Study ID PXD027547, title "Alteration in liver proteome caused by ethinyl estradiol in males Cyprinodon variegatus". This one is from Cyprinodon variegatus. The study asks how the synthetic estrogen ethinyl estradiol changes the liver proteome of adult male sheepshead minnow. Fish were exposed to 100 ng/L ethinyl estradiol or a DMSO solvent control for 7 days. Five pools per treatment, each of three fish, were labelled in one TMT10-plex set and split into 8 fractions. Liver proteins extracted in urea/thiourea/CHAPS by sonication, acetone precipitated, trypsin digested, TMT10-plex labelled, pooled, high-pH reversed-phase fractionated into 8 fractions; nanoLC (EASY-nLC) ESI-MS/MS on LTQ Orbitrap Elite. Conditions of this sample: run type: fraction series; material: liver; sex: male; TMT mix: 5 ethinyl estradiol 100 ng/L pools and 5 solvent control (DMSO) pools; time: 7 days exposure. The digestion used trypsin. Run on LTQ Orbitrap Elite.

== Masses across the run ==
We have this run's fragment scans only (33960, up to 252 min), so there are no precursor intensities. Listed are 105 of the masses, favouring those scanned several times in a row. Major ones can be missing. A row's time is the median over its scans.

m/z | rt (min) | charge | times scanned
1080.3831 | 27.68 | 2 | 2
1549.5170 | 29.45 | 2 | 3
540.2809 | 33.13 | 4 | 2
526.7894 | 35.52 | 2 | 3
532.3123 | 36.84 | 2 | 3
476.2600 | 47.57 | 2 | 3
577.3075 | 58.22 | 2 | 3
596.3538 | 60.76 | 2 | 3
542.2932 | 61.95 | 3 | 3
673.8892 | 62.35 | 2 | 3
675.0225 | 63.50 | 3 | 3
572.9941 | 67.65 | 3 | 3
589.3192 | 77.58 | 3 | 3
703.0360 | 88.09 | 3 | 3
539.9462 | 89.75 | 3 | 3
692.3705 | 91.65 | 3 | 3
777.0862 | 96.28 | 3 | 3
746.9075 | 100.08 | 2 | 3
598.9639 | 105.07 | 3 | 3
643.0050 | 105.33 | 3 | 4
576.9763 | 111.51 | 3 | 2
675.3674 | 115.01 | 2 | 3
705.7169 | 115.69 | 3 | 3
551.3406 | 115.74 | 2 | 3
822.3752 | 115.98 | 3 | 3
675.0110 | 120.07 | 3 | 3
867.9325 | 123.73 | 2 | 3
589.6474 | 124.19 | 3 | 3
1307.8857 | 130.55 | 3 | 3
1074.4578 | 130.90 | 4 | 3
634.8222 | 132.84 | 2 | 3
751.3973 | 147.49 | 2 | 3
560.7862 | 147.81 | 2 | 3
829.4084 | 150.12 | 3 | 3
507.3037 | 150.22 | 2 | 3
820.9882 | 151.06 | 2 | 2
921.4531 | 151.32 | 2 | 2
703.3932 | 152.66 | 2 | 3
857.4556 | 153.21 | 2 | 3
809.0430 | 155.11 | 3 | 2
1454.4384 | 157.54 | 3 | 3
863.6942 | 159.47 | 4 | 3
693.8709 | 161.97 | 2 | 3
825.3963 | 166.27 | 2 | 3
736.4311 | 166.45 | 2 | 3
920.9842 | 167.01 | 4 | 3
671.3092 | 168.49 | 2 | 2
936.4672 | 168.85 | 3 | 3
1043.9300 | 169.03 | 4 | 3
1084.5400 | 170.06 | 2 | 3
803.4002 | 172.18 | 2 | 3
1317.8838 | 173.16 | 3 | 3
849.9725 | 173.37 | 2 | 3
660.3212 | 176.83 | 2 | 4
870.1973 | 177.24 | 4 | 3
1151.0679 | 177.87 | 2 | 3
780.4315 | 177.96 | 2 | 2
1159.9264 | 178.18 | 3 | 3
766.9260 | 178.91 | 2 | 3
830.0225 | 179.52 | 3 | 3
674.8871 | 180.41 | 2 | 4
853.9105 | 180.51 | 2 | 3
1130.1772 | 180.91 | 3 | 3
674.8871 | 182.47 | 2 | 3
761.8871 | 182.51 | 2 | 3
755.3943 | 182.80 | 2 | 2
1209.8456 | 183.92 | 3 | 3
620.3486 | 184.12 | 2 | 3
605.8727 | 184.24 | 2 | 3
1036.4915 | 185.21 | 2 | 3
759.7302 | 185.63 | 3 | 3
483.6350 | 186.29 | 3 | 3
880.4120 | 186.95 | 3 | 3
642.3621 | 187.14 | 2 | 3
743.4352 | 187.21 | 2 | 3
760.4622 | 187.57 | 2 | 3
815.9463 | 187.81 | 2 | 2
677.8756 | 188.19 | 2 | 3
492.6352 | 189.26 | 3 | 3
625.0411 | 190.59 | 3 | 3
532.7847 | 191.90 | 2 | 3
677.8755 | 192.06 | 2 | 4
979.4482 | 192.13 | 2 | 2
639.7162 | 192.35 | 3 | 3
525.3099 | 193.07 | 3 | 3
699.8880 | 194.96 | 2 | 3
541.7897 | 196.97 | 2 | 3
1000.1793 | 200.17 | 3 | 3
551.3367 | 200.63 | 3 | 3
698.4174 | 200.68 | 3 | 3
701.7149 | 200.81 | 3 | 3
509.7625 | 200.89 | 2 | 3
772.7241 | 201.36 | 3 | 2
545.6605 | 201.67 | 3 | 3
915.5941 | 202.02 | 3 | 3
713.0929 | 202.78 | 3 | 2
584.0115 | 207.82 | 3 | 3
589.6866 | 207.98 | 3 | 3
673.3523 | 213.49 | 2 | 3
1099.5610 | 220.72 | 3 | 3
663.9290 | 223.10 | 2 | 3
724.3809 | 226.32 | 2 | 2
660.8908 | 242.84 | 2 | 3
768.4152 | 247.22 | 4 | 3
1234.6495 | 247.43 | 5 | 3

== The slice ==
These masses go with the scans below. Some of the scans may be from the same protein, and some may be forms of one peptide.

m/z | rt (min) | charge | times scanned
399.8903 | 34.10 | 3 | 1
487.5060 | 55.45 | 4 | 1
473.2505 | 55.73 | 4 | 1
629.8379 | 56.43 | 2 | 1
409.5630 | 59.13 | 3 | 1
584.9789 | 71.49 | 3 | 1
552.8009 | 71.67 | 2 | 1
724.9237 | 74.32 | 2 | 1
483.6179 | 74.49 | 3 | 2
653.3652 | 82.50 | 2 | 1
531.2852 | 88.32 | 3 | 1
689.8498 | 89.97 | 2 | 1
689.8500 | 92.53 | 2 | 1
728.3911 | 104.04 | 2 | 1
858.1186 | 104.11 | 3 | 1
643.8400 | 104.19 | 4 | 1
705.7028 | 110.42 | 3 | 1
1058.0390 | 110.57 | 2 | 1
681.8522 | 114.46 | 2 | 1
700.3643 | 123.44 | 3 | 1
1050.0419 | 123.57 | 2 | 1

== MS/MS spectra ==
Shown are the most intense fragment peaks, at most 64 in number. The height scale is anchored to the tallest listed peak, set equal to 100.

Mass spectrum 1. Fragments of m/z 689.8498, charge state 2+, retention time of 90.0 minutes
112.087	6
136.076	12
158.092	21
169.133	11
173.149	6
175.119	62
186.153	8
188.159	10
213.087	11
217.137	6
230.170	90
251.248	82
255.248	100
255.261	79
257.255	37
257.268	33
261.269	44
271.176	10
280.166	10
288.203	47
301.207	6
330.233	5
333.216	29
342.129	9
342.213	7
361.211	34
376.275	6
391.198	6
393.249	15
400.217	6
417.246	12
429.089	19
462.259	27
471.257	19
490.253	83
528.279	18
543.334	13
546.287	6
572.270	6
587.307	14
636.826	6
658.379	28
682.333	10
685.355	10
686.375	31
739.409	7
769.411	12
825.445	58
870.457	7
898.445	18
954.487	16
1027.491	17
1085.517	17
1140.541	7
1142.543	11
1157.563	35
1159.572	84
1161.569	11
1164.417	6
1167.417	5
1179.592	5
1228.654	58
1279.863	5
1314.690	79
Rank 1: [+229.1629]-MEPVM[+15.9949]EELR
How sure: firm
Peak labels:
Imm-R-NH3: 112.09
y1-NH3: 158.09
y1: 175.12
intact tag: 230.17
y2-NH3: 271.18
y2: 288.20
a1: 333.22
b1: 361.21
y3-NH3: 400.22
y3: 417.25
a2: 462.26
b2: 490.25
y4-H2O: 528.28
y4: 546.29
b3: 587.31
a4: 658.38
b4: 686.38
b5-CH4SO: 769.41
y7-CH4SO: 825.45
y8-CH4SO: 954.49
b7-CH4SO: 1027.49

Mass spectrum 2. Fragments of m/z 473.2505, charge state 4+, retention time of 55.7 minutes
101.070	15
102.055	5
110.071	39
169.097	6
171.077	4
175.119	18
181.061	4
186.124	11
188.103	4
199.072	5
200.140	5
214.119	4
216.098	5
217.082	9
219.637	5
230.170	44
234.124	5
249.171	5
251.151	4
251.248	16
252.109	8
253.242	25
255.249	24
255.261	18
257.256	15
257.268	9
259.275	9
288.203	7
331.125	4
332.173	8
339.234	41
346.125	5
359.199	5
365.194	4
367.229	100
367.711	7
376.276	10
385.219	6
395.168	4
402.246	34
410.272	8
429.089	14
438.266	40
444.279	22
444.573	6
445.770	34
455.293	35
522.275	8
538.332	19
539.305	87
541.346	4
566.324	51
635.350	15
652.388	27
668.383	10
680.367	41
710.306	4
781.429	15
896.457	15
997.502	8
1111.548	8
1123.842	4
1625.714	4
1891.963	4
Rank 1: [+229.1629]-HAQNVNTDEIHNLR
How sure: firm
Peak labels:
Imm-Q: 101.07
Imm-E: 102.06
Imm-H: 110.07
y1: 175.12
int NV-CO: 186.12
int NT-CO: 188.10
int TD-H2O: 199.07
int NV: 214.12
int NT: 216.10
int TD: 217.08
b2²⁺: 219.64
intact tag: 230.17
int IH: 251.15
int HN: 252.11
y2: 288.20
int NTD: 331.13
b4-NH3²⁺: 332.17
a1: 339.23
int TDE: 346.13
int IHN: 365.19
b1: 367.23
y3-NH3: 385.22
y3: 402.25
a2: 410.27
b2: 438.27
y4-NH3: 522.28
a3: 538.33
y4: 539.31
b3: 566.32
y5: 652.39
b4: 680.37
y6: 781.43
y7: 896.46
y8: 997.50
y9: 1111.55

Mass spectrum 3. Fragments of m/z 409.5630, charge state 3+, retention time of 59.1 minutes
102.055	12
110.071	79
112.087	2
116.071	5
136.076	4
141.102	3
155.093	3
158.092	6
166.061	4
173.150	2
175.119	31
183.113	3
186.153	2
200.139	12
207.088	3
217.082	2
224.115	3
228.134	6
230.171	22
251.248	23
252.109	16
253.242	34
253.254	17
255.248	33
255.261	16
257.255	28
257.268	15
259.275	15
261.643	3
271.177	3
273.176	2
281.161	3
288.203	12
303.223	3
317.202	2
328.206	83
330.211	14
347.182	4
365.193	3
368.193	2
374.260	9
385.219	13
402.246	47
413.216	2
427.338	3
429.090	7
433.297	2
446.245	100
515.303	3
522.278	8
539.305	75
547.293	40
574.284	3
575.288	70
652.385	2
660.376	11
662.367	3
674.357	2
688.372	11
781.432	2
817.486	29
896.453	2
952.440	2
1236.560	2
Against scan 2, the neutral mass is about 663.31 Da lighter. The peaks in common include scan 2's y1, y2, y3, y4, y5, y6 and y7.
Rank 1: [+229.1629]-TDEIHNLR
How sure: firm
Peak labels:
Imm-E: 102.06
Imm-H: 110.07
Imm-R-NH3: 112.09
y1-NH3: 158.09
y1: 175.12
int NL-CO: 200.14
int HN-CO: 224.12
int NL: 228.13
intact tag: 230.17
int HN: 252.11
y4-NH3²⁺: 261.64
y2-NH3: 271.18
y2: 288.20
a1: 303.22
int IHN: 365.19
y3-NH3: 385.22
y3: 402.25
b5²⁺: 413.22
b2: 446.25
y4-NH3: 522.28
y4: 539.31
a3: 547.29
b3: 575.29
y5: 652.39
a4: 660.38
b4: 688.37
y6: 781.43
y7: 896.45

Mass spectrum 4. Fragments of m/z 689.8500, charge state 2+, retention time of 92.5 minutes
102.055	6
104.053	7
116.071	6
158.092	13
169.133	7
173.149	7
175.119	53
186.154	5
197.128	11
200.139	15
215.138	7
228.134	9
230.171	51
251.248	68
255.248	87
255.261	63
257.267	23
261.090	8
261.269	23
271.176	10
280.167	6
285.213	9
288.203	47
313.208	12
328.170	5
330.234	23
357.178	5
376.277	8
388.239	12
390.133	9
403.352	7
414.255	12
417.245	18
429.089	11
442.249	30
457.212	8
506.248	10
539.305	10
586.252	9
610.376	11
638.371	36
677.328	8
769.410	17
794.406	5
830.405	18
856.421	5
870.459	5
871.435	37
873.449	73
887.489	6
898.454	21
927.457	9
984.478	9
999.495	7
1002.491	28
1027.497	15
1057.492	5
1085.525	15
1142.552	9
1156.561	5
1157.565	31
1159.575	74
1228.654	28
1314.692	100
Same precursor as scan 1, but 3 min later. A modification may sit on another residue here, which would move the fragments between the two sites. Recurring here: that scan's y1, y2 and y3.
Rank 1: [+229.1629]-M[+15.9949]EPVMEELR
How sure: firm
Peak labels:
Imm-E: 102.06
Imm-M: 104.05
y1-NH3: 158.09
y1: 175.12
intact tag: 230.17
y2-NH3: 271.18
y2: 288.20
int PVM: 328.17
int MEE: 390.13
y3: 417.25
b2-CH4SO: 442.25
int EPVM: 457.21
b2: 506.25
b3-CH4SO: 539.31
int PVMEE: 586.25
b4-CH4SO: 638.37
y5: 677.33
b5-CH4SO: 769.41
y7-NH3: 856.42
y7: 873.45
b6-CH4SO: 898.45
y8-H2O: 984.48
y8: 1002.49
b7-CH4SO: 1027.50

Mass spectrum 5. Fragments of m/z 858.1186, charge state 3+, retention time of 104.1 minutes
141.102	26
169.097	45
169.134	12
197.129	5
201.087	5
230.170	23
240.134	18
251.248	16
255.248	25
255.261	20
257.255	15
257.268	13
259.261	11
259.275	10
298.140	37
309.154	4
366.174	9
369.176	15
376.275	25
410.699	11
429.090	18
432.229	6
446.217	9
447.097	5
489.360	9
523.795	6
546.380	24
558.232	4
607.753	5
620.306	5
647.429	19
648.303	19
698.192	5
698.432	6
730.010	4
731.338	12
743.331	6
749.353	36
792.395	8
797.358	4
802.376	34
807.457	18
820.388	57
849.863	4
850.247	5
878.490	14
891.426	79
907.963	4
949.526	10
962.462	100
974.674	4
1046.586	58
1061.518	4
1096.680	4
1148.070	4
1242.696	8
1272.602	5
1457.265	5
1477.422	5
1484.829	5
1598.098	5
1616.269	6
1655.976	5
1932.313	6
Rank 1: [+229.1629]-SDSETAAAPAEAPVPAAC[+57.0215]TGIK[+229.1629]
How sure: firm
Peak labels:
int AP-CO: 141.10
int AP: 169.10
int PV-CO: 169.13
int PV: 197.13
int AE: 201.09
intact tag: 230.17
int AAP: 240.13
int PAE: 298.14
int APAE: 369.18
y1: 376.28
b2: 432.23
y2: 489.36
y8²⁺: 523.80
y3: 546.38
int PAAC[+57.0215]TG: 558.23
a4: 620.31
y4: 647.43
b4: 648.30
b5-H2O: 731.34
b5: 749.35
a6: 792.40
b6-H2O: 802.38
y5: 807.46
b6: 820.39
y6: 878.49
b7: 891.43
y7: 949.53
b8: 962.46
y8: 1046.59
y10: 1242.70

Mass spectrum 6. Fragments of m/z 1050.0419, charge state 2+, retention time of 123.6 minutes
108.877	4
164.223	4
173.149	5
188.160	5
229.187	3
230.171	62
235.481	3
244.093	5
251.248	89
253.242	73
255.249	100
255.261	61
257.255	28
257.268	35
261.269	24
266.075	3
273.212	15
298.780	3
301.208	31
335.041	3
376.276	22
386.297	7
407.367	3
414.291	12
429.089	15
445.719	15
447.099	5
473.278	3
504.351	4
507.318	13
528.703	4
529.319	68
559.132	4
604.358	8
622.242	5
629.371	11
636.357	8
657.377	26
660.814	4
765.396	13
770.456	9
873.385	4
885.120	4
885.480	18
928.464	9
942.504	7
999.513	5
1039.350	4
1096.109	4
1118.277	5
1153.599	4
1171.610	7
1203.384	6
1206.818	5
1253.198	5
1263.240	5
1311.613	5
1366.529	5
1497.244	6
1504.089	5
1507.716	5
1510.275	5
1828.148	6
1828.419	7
Rank 1: [+229.1629]-ALDQLDGTQYEEMK[+229.1629]
How sure: firm
Peak labels:
intact tag: 230.17
a1: 273.21
b1: 301.21
y1: 376.28
a2: 386.30
b2: 414.29
y2: 507.32
b3: 529.32
y3: 636.36
b4: 657.38
y4: 765.40
b5: 770.46
b6: 885.48
y5: 928.46
b7: 942.50
b9-H2O: 1153.60
b9: 1171.61
y9-H2O: 1311.61

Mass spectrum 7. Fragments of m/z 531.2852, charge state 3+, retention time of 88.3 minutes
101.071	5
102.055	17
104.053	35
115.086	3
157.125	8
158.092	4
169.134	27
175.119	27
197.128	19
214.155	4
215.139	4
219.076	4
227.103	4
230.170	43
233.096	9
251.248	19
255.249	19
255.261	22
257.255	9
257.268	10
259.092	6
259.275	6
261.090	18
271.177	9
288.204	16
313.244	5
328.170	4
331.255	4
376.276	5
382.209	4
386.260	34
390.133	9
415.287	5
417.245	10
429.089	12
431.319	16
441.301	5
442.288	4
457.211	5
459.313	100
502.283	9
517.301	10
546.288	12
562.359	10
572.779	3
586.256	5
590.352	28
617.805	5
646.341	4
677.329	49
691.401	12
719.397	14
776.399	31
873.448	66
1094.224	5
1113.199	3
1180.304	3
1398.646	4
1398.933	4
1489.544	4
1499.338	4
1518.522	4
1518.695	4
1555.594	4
Relative to scan 4, this peptide measures about 213.15 Da heavier. Recurring here: that scan's y1, y2, y3, y5 and y7. Moved by the same mass: that scan's b2 to 719.40 (b4 here).
Rank 1: TK[+229.1629]MEPVMEELR
How sure: firm
Peak labels:
Imm-E: 102.06
Imm-M: 104.05
y1-NH3: 158.09
int PV-CO: 169.13
y1: 175.12
int PV: 197.13
int EP: 227.10
intact tag: 230.17
int ME-CO: 233.10
int EE: 259.09
int ME: 261.09
y2-NH3: 271.18
y2: 288.20
int PVM: 328.17
int MEE: 390.13
y3: 417.25
a2: 431.32
b2-H2O: 441.30
b2-NH3: 442.29
int MEPV: 457.21
b2: 459.31
y4: 546.29
a3: 562.36
int PVMEE: 586.26
b3: 590.35
y5: 677.33
a4: 691.40
b4: 719.40
y6: 776.40
y7: 873.45

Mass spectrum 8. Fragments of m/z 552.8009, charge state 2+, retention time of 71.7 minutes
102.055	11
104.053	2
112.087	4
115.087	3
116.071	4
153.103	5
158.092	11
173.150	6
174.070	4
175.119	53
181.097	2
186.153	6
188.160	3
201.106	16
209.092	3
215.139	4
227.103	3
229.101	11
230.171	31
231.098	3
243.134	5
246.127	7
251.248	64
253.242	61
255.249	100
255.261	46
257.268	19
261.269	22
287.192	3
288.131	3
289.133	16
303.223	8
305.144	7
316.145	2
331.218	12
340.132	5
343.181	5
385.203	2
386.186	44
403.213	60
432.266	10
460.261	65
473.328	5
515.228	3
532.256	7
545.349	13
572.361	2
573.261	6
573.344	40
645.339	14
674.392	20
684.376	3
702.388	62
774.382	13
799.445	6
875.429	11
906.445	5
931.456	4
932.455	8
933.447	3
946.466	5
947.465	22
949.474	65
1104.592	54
Rank 1: [+229.1629]-TEIEPMR
How sure: good
Peak labels:
Imm-E: 102.06
Imm-M: 104.05
Imm-R-NH3: 112.09
y1-NH3: 158.09
y1: 175.12
intact tag: 230.17
y2-NH3: 289.13
a1: 303.22
b1: 331.22
y3-H2O: 385.20
y3-NH3: 386.19
y3: 403.21
a2: 432.27
b2: 460.26
y4-NH3: 515.23
y4: 532.26
a3: 545.35
b3: 573.34
y5: 645.34
a4: 674.39
b4-H2O: 684.38
b4: 702.39
y6: 774.38
b5: 799.45
precursor: 1104.59

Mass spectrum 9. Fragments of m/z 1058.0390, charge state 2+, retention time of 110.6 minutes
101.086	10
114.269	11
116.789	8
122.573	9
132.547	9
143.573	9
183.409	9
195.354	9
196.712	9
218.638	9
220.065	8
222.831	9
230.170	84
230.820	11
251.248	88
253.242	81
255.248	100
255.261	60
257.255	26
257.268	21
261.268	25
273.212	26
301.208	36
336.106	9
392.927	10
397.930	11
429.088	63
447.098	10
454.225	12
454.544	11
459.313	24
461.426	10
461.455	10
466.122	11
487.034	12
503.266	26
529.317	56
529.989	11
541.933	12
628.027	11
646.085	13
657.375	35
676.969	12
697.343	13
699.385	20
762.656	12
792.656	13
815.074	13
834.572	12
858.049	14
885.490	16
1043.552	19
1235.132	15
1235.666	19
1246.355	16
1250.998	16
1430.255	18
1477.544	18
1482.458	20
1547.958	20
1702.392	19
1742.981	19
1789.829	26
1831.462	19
Relative to scan 6, the neutral mass is about 15.99 Da heavier. Shared peaks include that scan's b1, b3, b4 and b6.
Rank 1: [+229.1629]-ALDQLDGTQYEEM[+15.9949]K[+229.1629]
How sure: good
Peak labels:
intact tag: 230.17
a1: 273.21
b1: 301.21
y2-CH4SO: 459.31
b3: 529.32
b4: 657.38
b6: 885.49
b8: 1043.55

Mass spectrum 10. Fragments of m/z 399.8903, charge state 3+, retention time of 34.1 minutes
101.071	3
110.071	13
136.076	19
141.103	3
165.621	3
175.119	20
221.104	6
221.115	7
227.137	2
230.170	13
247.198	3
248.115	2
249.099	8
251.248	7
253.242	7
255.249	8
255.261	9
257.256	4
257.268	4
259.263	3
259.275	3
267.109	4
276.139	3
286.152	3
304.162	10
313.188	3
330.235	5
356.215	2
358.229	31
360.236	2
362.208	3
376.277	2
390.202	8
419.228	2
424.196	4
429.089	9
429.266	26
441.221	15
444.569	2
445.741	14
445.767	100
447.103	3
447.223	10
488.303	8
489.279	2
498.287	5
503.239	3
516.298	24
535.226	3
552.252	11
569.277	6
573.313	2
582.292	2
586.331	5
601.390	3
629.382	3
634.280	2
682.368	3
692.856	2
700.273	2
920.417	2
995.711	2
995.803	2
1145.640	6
Rank 1: [+229.1629]-QASLQHER
How sure: firm
Peak labels:
Imm-Q: 101.07
Imm-H: 110.07
y1: 175.12
y3²⁺: 221.12
intact tag: 230.17
y4-H2O²⁺: 276.14
y2-H2O: 286.15
y2: 304.16
a1: 330.24
b1: 358.23
y3-NH3: 424.20
b2: 429.27
y3: 441.22
a3: 488.30
b3-H2O: 498.29
b3: 516.30
y4-NH3: 552.25
y4: 569.28
a4: 601.39
b4: 629.38
y5: 682.37

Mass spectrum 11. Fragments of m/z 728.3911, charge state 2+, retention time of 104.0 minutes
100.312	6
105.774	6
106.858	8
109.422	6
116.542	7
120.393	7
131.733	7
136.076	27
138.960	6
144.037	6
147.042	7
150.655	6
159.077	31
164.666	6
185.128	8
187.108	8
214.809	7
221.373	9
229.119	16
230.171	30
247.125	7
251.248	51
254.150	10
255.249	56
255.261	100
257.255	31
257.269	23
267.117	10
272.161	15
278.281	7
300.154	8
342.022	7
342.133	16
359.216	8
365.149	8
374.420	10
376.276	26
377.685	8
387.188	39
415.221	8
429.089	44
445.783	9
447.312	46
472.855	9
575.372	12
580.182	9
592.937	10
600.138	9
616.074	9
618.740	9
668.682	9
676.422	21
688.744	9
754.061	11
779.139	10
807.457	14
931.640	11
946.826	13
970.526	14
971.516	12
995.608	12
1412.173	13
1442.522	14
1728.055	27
Rank 1: SAIDVYMTQAK[+229.1629]
How sure: firm
Peak labels:
Imm-Y: 136.08
b2: 159.08
intact tag: 230.17
b3-H2O: 254.15
b3: 272.16
int AID: 300.15
y1: 376.28
b4: 387.19
y2: 447.31
y3: 575.37
y4: 676.42
y5: 807.46
y6: 970.53

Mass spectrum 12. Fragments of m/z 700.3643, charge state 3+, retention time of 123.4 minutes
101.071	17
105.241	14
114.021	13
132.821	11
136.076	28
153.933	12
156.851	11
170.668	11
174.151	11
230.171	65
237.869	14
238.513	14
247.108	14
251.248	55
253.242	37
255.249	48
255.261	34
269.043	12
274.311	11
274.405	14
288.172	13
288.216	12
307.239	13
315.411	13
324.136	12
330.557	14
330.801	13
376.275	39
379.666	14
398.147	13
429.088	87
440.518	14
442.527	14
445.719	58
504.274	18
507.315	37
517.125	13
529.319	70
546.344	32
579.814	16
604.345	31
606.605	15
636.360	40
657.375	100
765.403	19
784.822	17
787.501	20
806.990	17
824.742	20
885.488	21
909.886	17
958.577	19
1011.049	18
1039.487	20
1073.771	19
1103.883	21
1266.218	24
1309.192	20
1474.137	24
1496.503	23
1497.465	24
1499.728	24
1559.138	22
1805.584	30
Same neutral mass as scan 6, in a different charge state and at about the same time. Recurring here: that scan's b3, b4, b6, y1, y2, y3 and y4.
Rank 1: [+229.1629]-ALDQLDGTQYEEMK[+229.1629]
How sure: firm
Peak labels:
Imm-Q: 101.07
Imm-Y: 136.08
intact tag: 230.17
y1: 376.28
y2: 507.32
b3: 529.32
y3: 636.36
b4: 657.38
y4: 765.40
b6: 885.49
y6-NH3: 1039.49

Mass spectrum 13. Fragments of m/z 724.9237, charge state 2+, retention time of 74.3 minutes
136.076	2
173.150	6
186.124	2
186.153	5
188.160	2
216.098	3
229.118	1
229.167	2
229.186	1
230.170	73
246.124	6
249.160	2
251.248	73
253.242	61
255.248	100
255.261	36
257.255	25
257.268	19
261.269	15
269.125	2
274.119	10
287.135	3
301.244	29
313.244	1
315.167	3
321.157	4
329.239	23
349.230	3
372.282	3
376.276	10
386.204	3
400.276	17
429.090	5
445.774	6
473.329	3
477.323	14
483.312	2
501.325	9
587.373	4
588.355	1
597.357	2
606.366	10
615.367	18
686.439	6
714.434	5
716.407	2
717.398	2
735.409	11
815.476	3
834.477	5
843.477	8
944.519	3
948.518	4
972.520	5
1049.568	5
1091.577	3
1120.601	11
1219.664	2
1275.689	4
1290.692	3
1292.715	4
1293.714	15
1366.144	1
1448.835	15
Rank 1: [+229.1629]-VATNVEETK[+229.1629]
How sure: firm
Peak labels:
intact tag: 230.17
int ATN-H2O: 269.13
int ATN: 287.14
a1: 301.24
int TNV: 315.17
b1: 329.24
a2: 372.28
y1: 376.28
int ATNV: 386.20
b2: 400.28
a3: 473.33
y2: 477.32
b3-H2O: 483.31
b3: 501.33
a4: 587.37
y3-H2O: 588.36
b4-H2O: 597.36
y3: 606.37
b4: 615.37
a5: 686.44
b5: 714.43
precursor-NH3²⁺: 716.41
y4-H2O: 717.40
y4: 735.41
y5: 834.48
b6: 843.48
a7: 944.52
y6: 948.52
b7: 972.52
y7: 1049.57
y8: 1120.60
precursor: 1448.84

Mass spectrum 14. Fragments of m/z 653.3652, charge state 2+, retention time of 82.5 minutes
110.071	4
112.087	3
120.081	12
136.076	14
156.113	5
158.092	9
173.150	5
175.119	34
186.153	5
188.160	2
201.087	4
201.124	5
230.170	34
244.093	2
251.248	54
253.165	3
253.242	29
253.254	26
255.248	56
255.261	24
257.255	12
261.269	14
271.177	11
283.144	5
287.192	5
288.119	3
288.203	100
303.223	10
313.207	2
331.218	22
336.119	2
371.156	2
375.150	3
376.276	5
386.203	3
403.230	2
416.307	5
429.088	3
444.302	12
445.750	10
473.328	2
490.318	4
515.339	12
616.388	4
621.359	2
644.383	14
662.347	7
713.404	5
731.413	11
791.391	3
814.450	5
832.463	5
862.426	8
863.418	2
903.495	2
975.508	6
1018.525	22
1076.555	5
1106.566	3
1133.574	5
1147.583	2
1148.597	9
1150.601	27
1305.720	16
Rank 1: [+229.1629]-TIAESTADLR
How sure: firm
Peak labels:
Imm-R-NH3: 112.09
y1-NH3: 158.09
y1: 175.12
int AE: 201.09
intact tag: 230.17
y2-NH3: 271.18
int AES: 288.12
y2: 288.20
a1: 303.22
b1: 331.22
int STAD: 375.15
y3-NH3: 386.20
y3: 403.23
a2: 416.31
b2: 444.30
b3: 515.34
a4: 616.39
b4: 644.38
y6: 662.35
b5-H2O: 713.40
b5: 731.41
y7: 791.39
b6-H2O: 814.45
b6: 832.46
y8: 862.43
b7: 903.50
y9: 975.51
b8: 1018.53
precursor: 1305.72

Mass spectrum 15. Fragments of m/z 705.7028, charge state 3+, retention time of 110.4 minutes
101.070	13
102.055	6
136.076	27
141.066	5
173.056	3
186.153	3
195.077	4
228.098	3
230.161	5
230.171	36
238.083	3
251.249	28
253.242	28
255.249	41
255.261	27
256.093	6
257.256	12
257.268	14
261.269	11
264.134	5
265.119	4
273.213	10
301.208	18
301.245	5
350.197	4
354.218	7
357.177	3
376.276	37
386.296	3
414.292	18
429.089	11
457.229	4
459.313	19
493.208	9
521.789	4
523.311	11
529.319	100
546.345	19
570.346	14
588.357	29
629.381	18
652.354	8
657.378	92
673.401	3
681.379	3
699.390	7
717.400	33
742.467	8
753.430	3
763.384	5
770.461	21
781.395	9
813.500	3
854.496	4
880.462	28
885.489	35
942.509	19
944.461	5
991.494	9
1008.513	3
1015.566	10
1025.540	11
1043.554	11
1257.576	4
The same neutral mass as scan 9, in a different charge state and at about the same time. Shared peaks include scan 9's b1, b3, b4, b6 and b8.
Rank 1: [+229.1629]-ALDQLDGTQYEEM[+15.9949]K[+229.1629]
How sure: good
Peak labels:
Imm-Q: 101.07
Imm-E: 102.06
Imm-Y: 136.08
int DG: 173.06
intact tag: 230.17
a1: 273.21
b1: 301.21
int LDQ: 357.18
y1: 376.28
a2: 386.30
b2: 414.29
y2-CH4SO: 459.31
y2: 523.31
b3: 529.32
y3-CH4SO: 588.36
a4: 629.38
y3: 652.35
b4: 657.38
y4-CH4SO: 717.40
a5: 742.47
b5-NH3: 753.43
y4-H2O: 763.38
b5: 770.46
y4: 781.40
y5-CH4SO: 880.46
b6: 885.49
b7: 942.51
y5: 944.46
a8: 1015.57
b8-H2O: 1025.54
b8: 1043.55

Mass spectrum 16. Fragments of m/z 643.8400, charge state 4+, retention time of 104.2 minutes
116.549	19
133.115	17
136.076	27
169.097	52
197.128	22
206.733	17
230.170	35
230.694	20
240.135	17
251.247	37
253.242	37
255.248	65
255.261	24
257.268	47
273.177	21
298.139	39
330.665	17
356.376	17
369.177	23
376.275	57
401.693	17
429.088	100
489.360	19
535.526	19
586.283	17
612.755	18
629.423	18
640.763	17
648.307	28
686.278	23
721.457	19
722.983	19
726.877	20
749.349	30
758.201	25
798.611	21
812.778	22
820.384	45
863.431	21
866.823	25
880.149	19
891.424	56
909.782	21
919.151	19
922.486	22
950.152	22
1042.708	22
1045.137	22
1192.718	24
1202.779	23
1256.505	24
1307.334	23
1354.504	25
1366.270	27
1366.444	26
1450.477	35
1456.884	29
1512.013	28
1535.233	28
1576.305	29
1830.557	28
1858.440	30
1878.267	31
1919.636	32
Same neutral mass as scan 5, at another charge and at about the same time. Shared peaks include scan 5's b4, b5, b6, b7, y1 and y2.
Rank 1: [+229.1629]-SDSETAAAPAEAPVPAAC[+57.0215]TGIK[+229.1629]
How sure: good
Peak labels:
intact tag: 230.17
y1: 376.28
y2: 489.36
y4-H2O: 629.42
b4: 648.31
b5: 749.35
b6: 820.38
a7: 863.43
b7: 891.42

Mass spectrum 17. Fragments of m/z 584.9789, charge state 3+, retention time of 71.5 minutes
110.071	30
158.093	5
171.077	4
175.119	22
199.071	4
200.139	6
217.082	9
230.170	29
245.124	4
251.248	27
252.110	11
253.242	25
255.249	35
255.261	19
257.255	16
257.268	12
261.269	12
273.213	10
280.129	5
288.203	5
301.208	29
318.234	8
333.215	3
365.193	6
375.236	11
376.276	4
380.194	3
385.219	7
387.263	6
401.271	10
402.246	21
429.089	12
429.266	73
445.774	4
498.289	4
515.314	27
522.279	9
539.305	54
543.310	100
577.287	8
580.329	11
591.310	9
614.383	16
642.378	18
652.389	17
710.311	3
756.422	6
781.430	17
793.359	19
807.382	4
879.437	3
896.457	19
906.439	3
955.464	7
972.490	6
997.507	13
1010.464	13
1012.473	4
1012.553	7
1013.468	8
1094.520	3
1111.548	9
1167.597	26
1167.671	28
Against scan 2, the neutral mass is about 137.06 Da lighter. The peaks in common include scan 2's y2, y3, y4, y5, y6, y7, y8 and y9. Moved by the same mass: scan 2's b2 to 301.21 (b1 here), b3 to 429.27 (b2 here), b4 to 543.31 (b3 here).
Rank 1: [+229.1629]-AQNVNTDEIHNLR
How sure: firm
Peak labels:
Imm-H: 110.07
y1-NH3: 158.09
y1: 175.12
int TD-H2O: 199.07
int TD: 217.08
intact tag: 230.17
int HN: 252.11
a1: 273.21
y2: 288.20
b1: 301.21
int IHN: 365.19
int EIH: 380.19
y3-NH3: 385.22
a2: 401.27
y3: 402.25
b2: 429.27
a3: 515.31
y4-NH3: 522.28
y4: 539.31
b3: 543.31
a4: 614.38
b4: 642.38
y5: 652.39
b5: 756.42
y6: 781.43
y7-NH3: 879.44
y7: 896.46
b7-NH3: 955.46
b7: 972.49
y8: 997.51
y9-NH3: 1094.52
y9: 1111.55

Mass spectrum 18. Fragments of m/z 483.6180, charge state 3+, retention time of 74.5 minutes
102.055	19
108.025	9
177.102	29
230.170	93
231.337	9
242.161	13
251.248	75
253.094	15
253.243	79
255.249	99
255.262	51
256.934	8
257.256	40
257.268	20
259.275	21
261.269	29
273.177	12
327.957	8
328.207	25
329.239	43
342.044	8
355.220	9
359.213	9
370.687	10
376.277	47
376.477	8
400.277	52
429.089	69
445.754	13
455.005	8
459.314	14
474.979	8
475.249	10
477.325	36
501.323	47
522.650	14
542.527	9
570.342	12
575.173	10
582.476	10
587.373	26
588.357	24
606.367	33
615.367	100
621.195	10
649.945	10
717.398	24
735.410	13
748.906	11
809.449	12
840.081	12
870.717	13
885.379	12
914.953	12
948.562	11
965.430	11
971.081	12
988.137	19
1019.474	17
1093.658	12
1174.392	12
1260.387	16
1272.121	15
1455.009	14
The same neutral mass as scan 13, in a different charge state and at about the same time. Shared peaks include that scan's b1, b2, b3, b4, y1, y2, y3 and y4.
Rank 1: [+229.1629]-VATNVEETK[+229.1629]
How sure: firm
Peak labels:
Imm-E: 102.06
intact tag: 230.17
b1: 329.24
y1: 376.28
b2: 400.28
y2-H2O: 459.31
y2: 477.33
b3: 501.32
a4: 587.37
y3-H2O: 588.36
y3: 606.37
b4: 615.37
y4-H2O: 717.40
y4: 735.41

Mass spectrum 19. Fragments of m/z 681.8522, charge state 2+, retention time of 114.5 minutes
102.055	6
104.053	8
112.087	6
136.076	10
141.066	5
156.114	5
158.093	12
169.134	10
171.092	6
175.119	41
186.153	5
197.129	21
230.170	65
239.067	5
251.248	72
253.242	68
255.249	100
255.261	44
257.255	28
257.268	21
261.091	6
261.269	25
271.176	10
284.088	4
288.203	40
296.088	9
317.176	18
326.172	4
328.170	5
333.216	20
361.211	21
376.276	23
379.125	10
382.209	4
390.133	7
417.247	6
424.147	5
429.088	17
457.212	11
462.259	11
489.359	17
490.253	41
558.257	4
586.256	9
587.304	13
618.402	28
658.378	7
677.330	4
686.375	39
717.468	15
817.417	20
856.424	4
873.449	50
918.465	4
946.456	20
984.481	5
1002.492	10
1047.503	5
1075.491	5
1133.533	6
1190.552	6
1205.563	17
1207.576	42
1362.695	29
Against scan 1, the neutral mass is about 16.00 Da lighter. Shared peaks include that scan's b1, b2, b3, b4, y1, y2 and y3.
Rank 1: [+229.1629]-MEPVMEELR
How sure: firm
Peak labels:
Imm-E: 102.06
Imm-M: 104.05
Imm-R-NH3: 112.09
y1-NH3: 158.09
y1: 175.12
intact tag: 230.17
y2-NH3: 271.18
y2: 288.20
int EPV: 326.17
int PVM: 328.17
a1: 333.22
b1: 361.21
int MEE: 390.13
y3: 417.25
int EPVM: 457.21
a2: 462.26
b2: 490.25
int PVMEE: 586.26
b3: 587.30
a4: 658.38
y5: 677.33
b4: 686.38
b5: 817.42
y7-NH3: 856.42
y7: 873.45
a6: 918.47
b6: 946.46
y8-H2O: 984.48
y8: 1002.49
a7: 1047.50
b7: 1075.49
precursor: 1362.70

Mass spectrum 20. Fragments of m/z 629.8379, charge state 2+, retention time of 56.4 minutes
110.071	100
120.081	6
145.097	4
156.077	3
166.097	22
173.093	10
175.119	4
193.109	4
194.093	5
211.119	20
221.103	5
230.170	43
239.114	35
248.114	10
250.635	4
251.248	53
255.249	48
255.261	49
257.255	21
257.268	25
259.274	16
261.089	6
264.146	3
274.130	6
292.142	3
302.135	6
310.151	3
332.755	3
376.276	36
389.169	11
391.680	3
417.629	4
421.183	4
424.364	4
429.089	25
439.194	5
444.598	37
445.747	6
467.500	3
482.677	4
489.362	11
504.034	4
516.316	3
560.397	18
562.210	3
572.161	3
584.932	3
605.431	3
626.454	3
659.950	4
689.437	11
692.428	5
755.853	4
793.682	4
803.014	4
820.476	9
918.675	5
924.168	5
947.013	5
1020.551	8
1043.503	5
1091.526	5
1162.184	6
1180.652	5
Rank 1: HTAEMEALK[+229.1629]
How sure: firm
Peak labels:
Imm-H: 110.07
a2: 211.12
b2-H2O: 221.10
intact tag: 230.17
b2: 239.11
b3-H2O: 292.14
int TAE: 302.14
b3: 310.15
y1: 376.28
b4-H2O: 421.18
b4: 439.19
y2: 489.36
y3: 560.40
y4: 689.44
y5: 820.48
y7: 1020.55

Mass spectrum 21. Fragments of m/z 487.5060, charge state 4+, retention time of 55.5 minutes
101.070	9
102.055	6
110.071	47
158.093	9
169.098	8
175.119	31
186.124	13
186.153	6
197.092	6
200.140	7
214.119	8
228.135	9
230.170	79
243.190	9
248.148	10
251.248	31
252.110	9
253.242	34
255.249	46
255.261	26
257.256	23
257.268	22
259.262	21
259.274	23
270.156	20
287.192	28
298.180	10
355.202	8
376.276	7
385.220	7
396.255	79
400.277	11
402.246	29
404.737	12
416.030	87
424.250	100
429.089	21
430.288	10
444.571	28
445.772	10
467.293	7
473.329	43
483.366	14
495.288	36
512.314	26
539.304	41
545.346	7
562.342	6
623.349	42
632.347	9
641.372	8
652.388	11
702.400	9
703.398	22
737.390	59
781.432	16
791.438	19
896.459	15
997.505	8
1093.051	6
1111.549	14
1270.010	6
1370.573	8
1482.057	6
Compared with scan 2, this peptide measures about 57.02 Da heavier. Recurring here: that scan's y1, y3, y4, y5, y6, y7, y8 and y9. Moved by the same mass, divided by the ion's charge: that scan's b1 to 424.25 (b2 here), b2 to 495.29 (b3 here), b2²⁺ to 248.15 (b3²⁺ here), b3 to 623.35 (b4 here), b4 to 737.39 (b5 here).
Rank 1: [+229.1629]-GHAQNVNTDEIHNLR
How sure: firm
Peak labels:
Imm-Q: 101.07
Imm-E: 102.06
Imm-H: 110.07
y1-NH3: 158.09
y1: 175.12
int NV-CO: 186.12
int NL-CO: 200.14
int NV: 214.12
int NL: 228.14
intact tag: 230.17
b3²⁺: 248.15
int HN: 252.11
y4²⁺: 270.16
b1: 287.19
y3-NH3: 385.22
a2: 396.26
y3: 402.25
b2: 424.25
a3: 467.29
b3: 495.29
y4: 539.30
b4: 623.35
y5: 652.39
b5: 737.39
y6: 781.43
y7: 896.46
y8: 997.51
y9: 1111.55

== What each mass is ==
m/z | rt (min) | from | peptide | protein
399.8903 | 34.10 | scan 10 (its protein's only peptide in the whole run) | [+229.1629]-QASLQHER | Aspartate dehydrogenase domain-containing protein (A0A3Q2CI61) (rests on one peptide)
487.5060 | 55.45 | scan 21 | [+229.1629]-GHAQNVNTDEIHNLR | Apolipoprotein A-Ib (A0A3Q2D4Y7)
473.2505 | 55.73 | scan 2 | [+229.1629]-HAQNVNTDEIHNLR | Apolipoprotein A-Ib (A0A3Q2D4Y7)
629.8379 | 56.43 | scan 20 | HTAEMEALK[+229.1629] | Apolipoprotein A-Ib (A0A3Q2D4Y7)
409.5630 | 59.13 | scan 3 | [+229.1629]-TDEIHNLR | Apolipoprotein A-Ib (A0A3Q2D4Y7)
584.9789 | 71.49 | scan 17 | [+229.1629]-AQNVNTDEIHNLR | Apolipoprotein A-Ib (A0A3Q2D4Y7)
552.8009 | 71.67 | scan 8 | [+229.1629]-TEIEPMR | Apolipoprotein A-Ib (A0A3Q2D4Y7)
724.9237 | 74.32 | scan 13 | [+229.1629]-VATNVEETK[+229.1629] | Apolipoprotein A-Ib (A0A3Q2D4Y7)
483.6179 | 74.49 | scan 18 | [+229.1629]-VATNVEETK[+229.1629] | Apolipoprotein A-Ib (A0A3Q2D4Y7)
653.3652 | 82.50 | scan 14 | [+229.1629]-TIAESTADLR | Apolipoprotein A-Ib (A0A3Q2D4Y7)
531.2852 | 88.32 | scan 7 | TK[+229.1629]MEPVMEELR | Apolipoprotein A-Ib (A0A3Q2D4Y7)
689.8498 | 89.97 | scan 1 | [+229.1629]-MEPVM[+15.9949]EELR | Apolipoprotein A-Ib (A0A3Q2D4Y7)
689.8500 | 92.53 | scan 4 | [+229.1629]-M[+15.9949]EPVMEELR | Apolipoprotein A-Ib (A0A3Q2D4Y7)
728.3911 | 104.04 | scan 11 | SAIDVYMTQAK[+229.1629] | Apolipoprotein A-Ib (A0A3Q2D4Y7)
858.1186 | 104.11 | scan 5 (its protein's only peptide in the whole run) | [+229.1629]-SDSETAAAPAEAPVPAAC[+57.0215]TGIK[+229.1629] | Si:dkey-16p21.8 (A0A3Q2DLT2) (rests on one peptide)
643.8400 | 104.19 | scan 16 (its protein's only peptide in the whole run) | [+229.1629]-SDSETAAAPAEAPVPAAC[+57.0215]TGIK[+229.1629] | Si:dkey-16p21.8 (A0A3Q2DLT2) (rests on one peptide)
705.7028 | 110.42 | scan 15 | [+229.1629]-ALDQLDGTQYEEM[+15.9949]K[+229.1629] | Apolipoprotein A-Ib (A0A3Q2D4Y7)
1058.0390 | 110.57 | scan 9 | [+229.1629]-ALDQLDGTQYEEM[+15.9949]K[+229.1629] | Apolipoprotein A-Ib (A0A3Q2D4Y7)
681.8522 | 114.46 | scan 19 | [+229.1629]-MEPVMEELR | Apolipoprotein A-Ib (A0A3Q2D4Y7)
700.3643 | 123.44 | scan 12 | [+229.1629]-ALDQLDGTQYEEMK[+229.1629] | Apolipoprotein A-Ib (A0A3Q2D4Y7)
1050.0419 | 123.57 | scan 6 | [+229.1629]-ALDQLDGTQYEEMK[+229.1629] | Apolipoprotein A-Ib (A0A3Q2D4Y7)

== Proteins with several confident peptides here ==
- Scans 1, 2, 3, 4, 6, 7, 8, 9, 11, 12, 13, 14, 15, 17, 18, 19, 20 and 21: 12 peptides of Apolipoprotein A-Ib (A0A3Q2D4Y7). These scans cover residues 34-44, 50-63, 94-103, 115-121, 150-169, 172-180 and 221-235 of its 263 residues.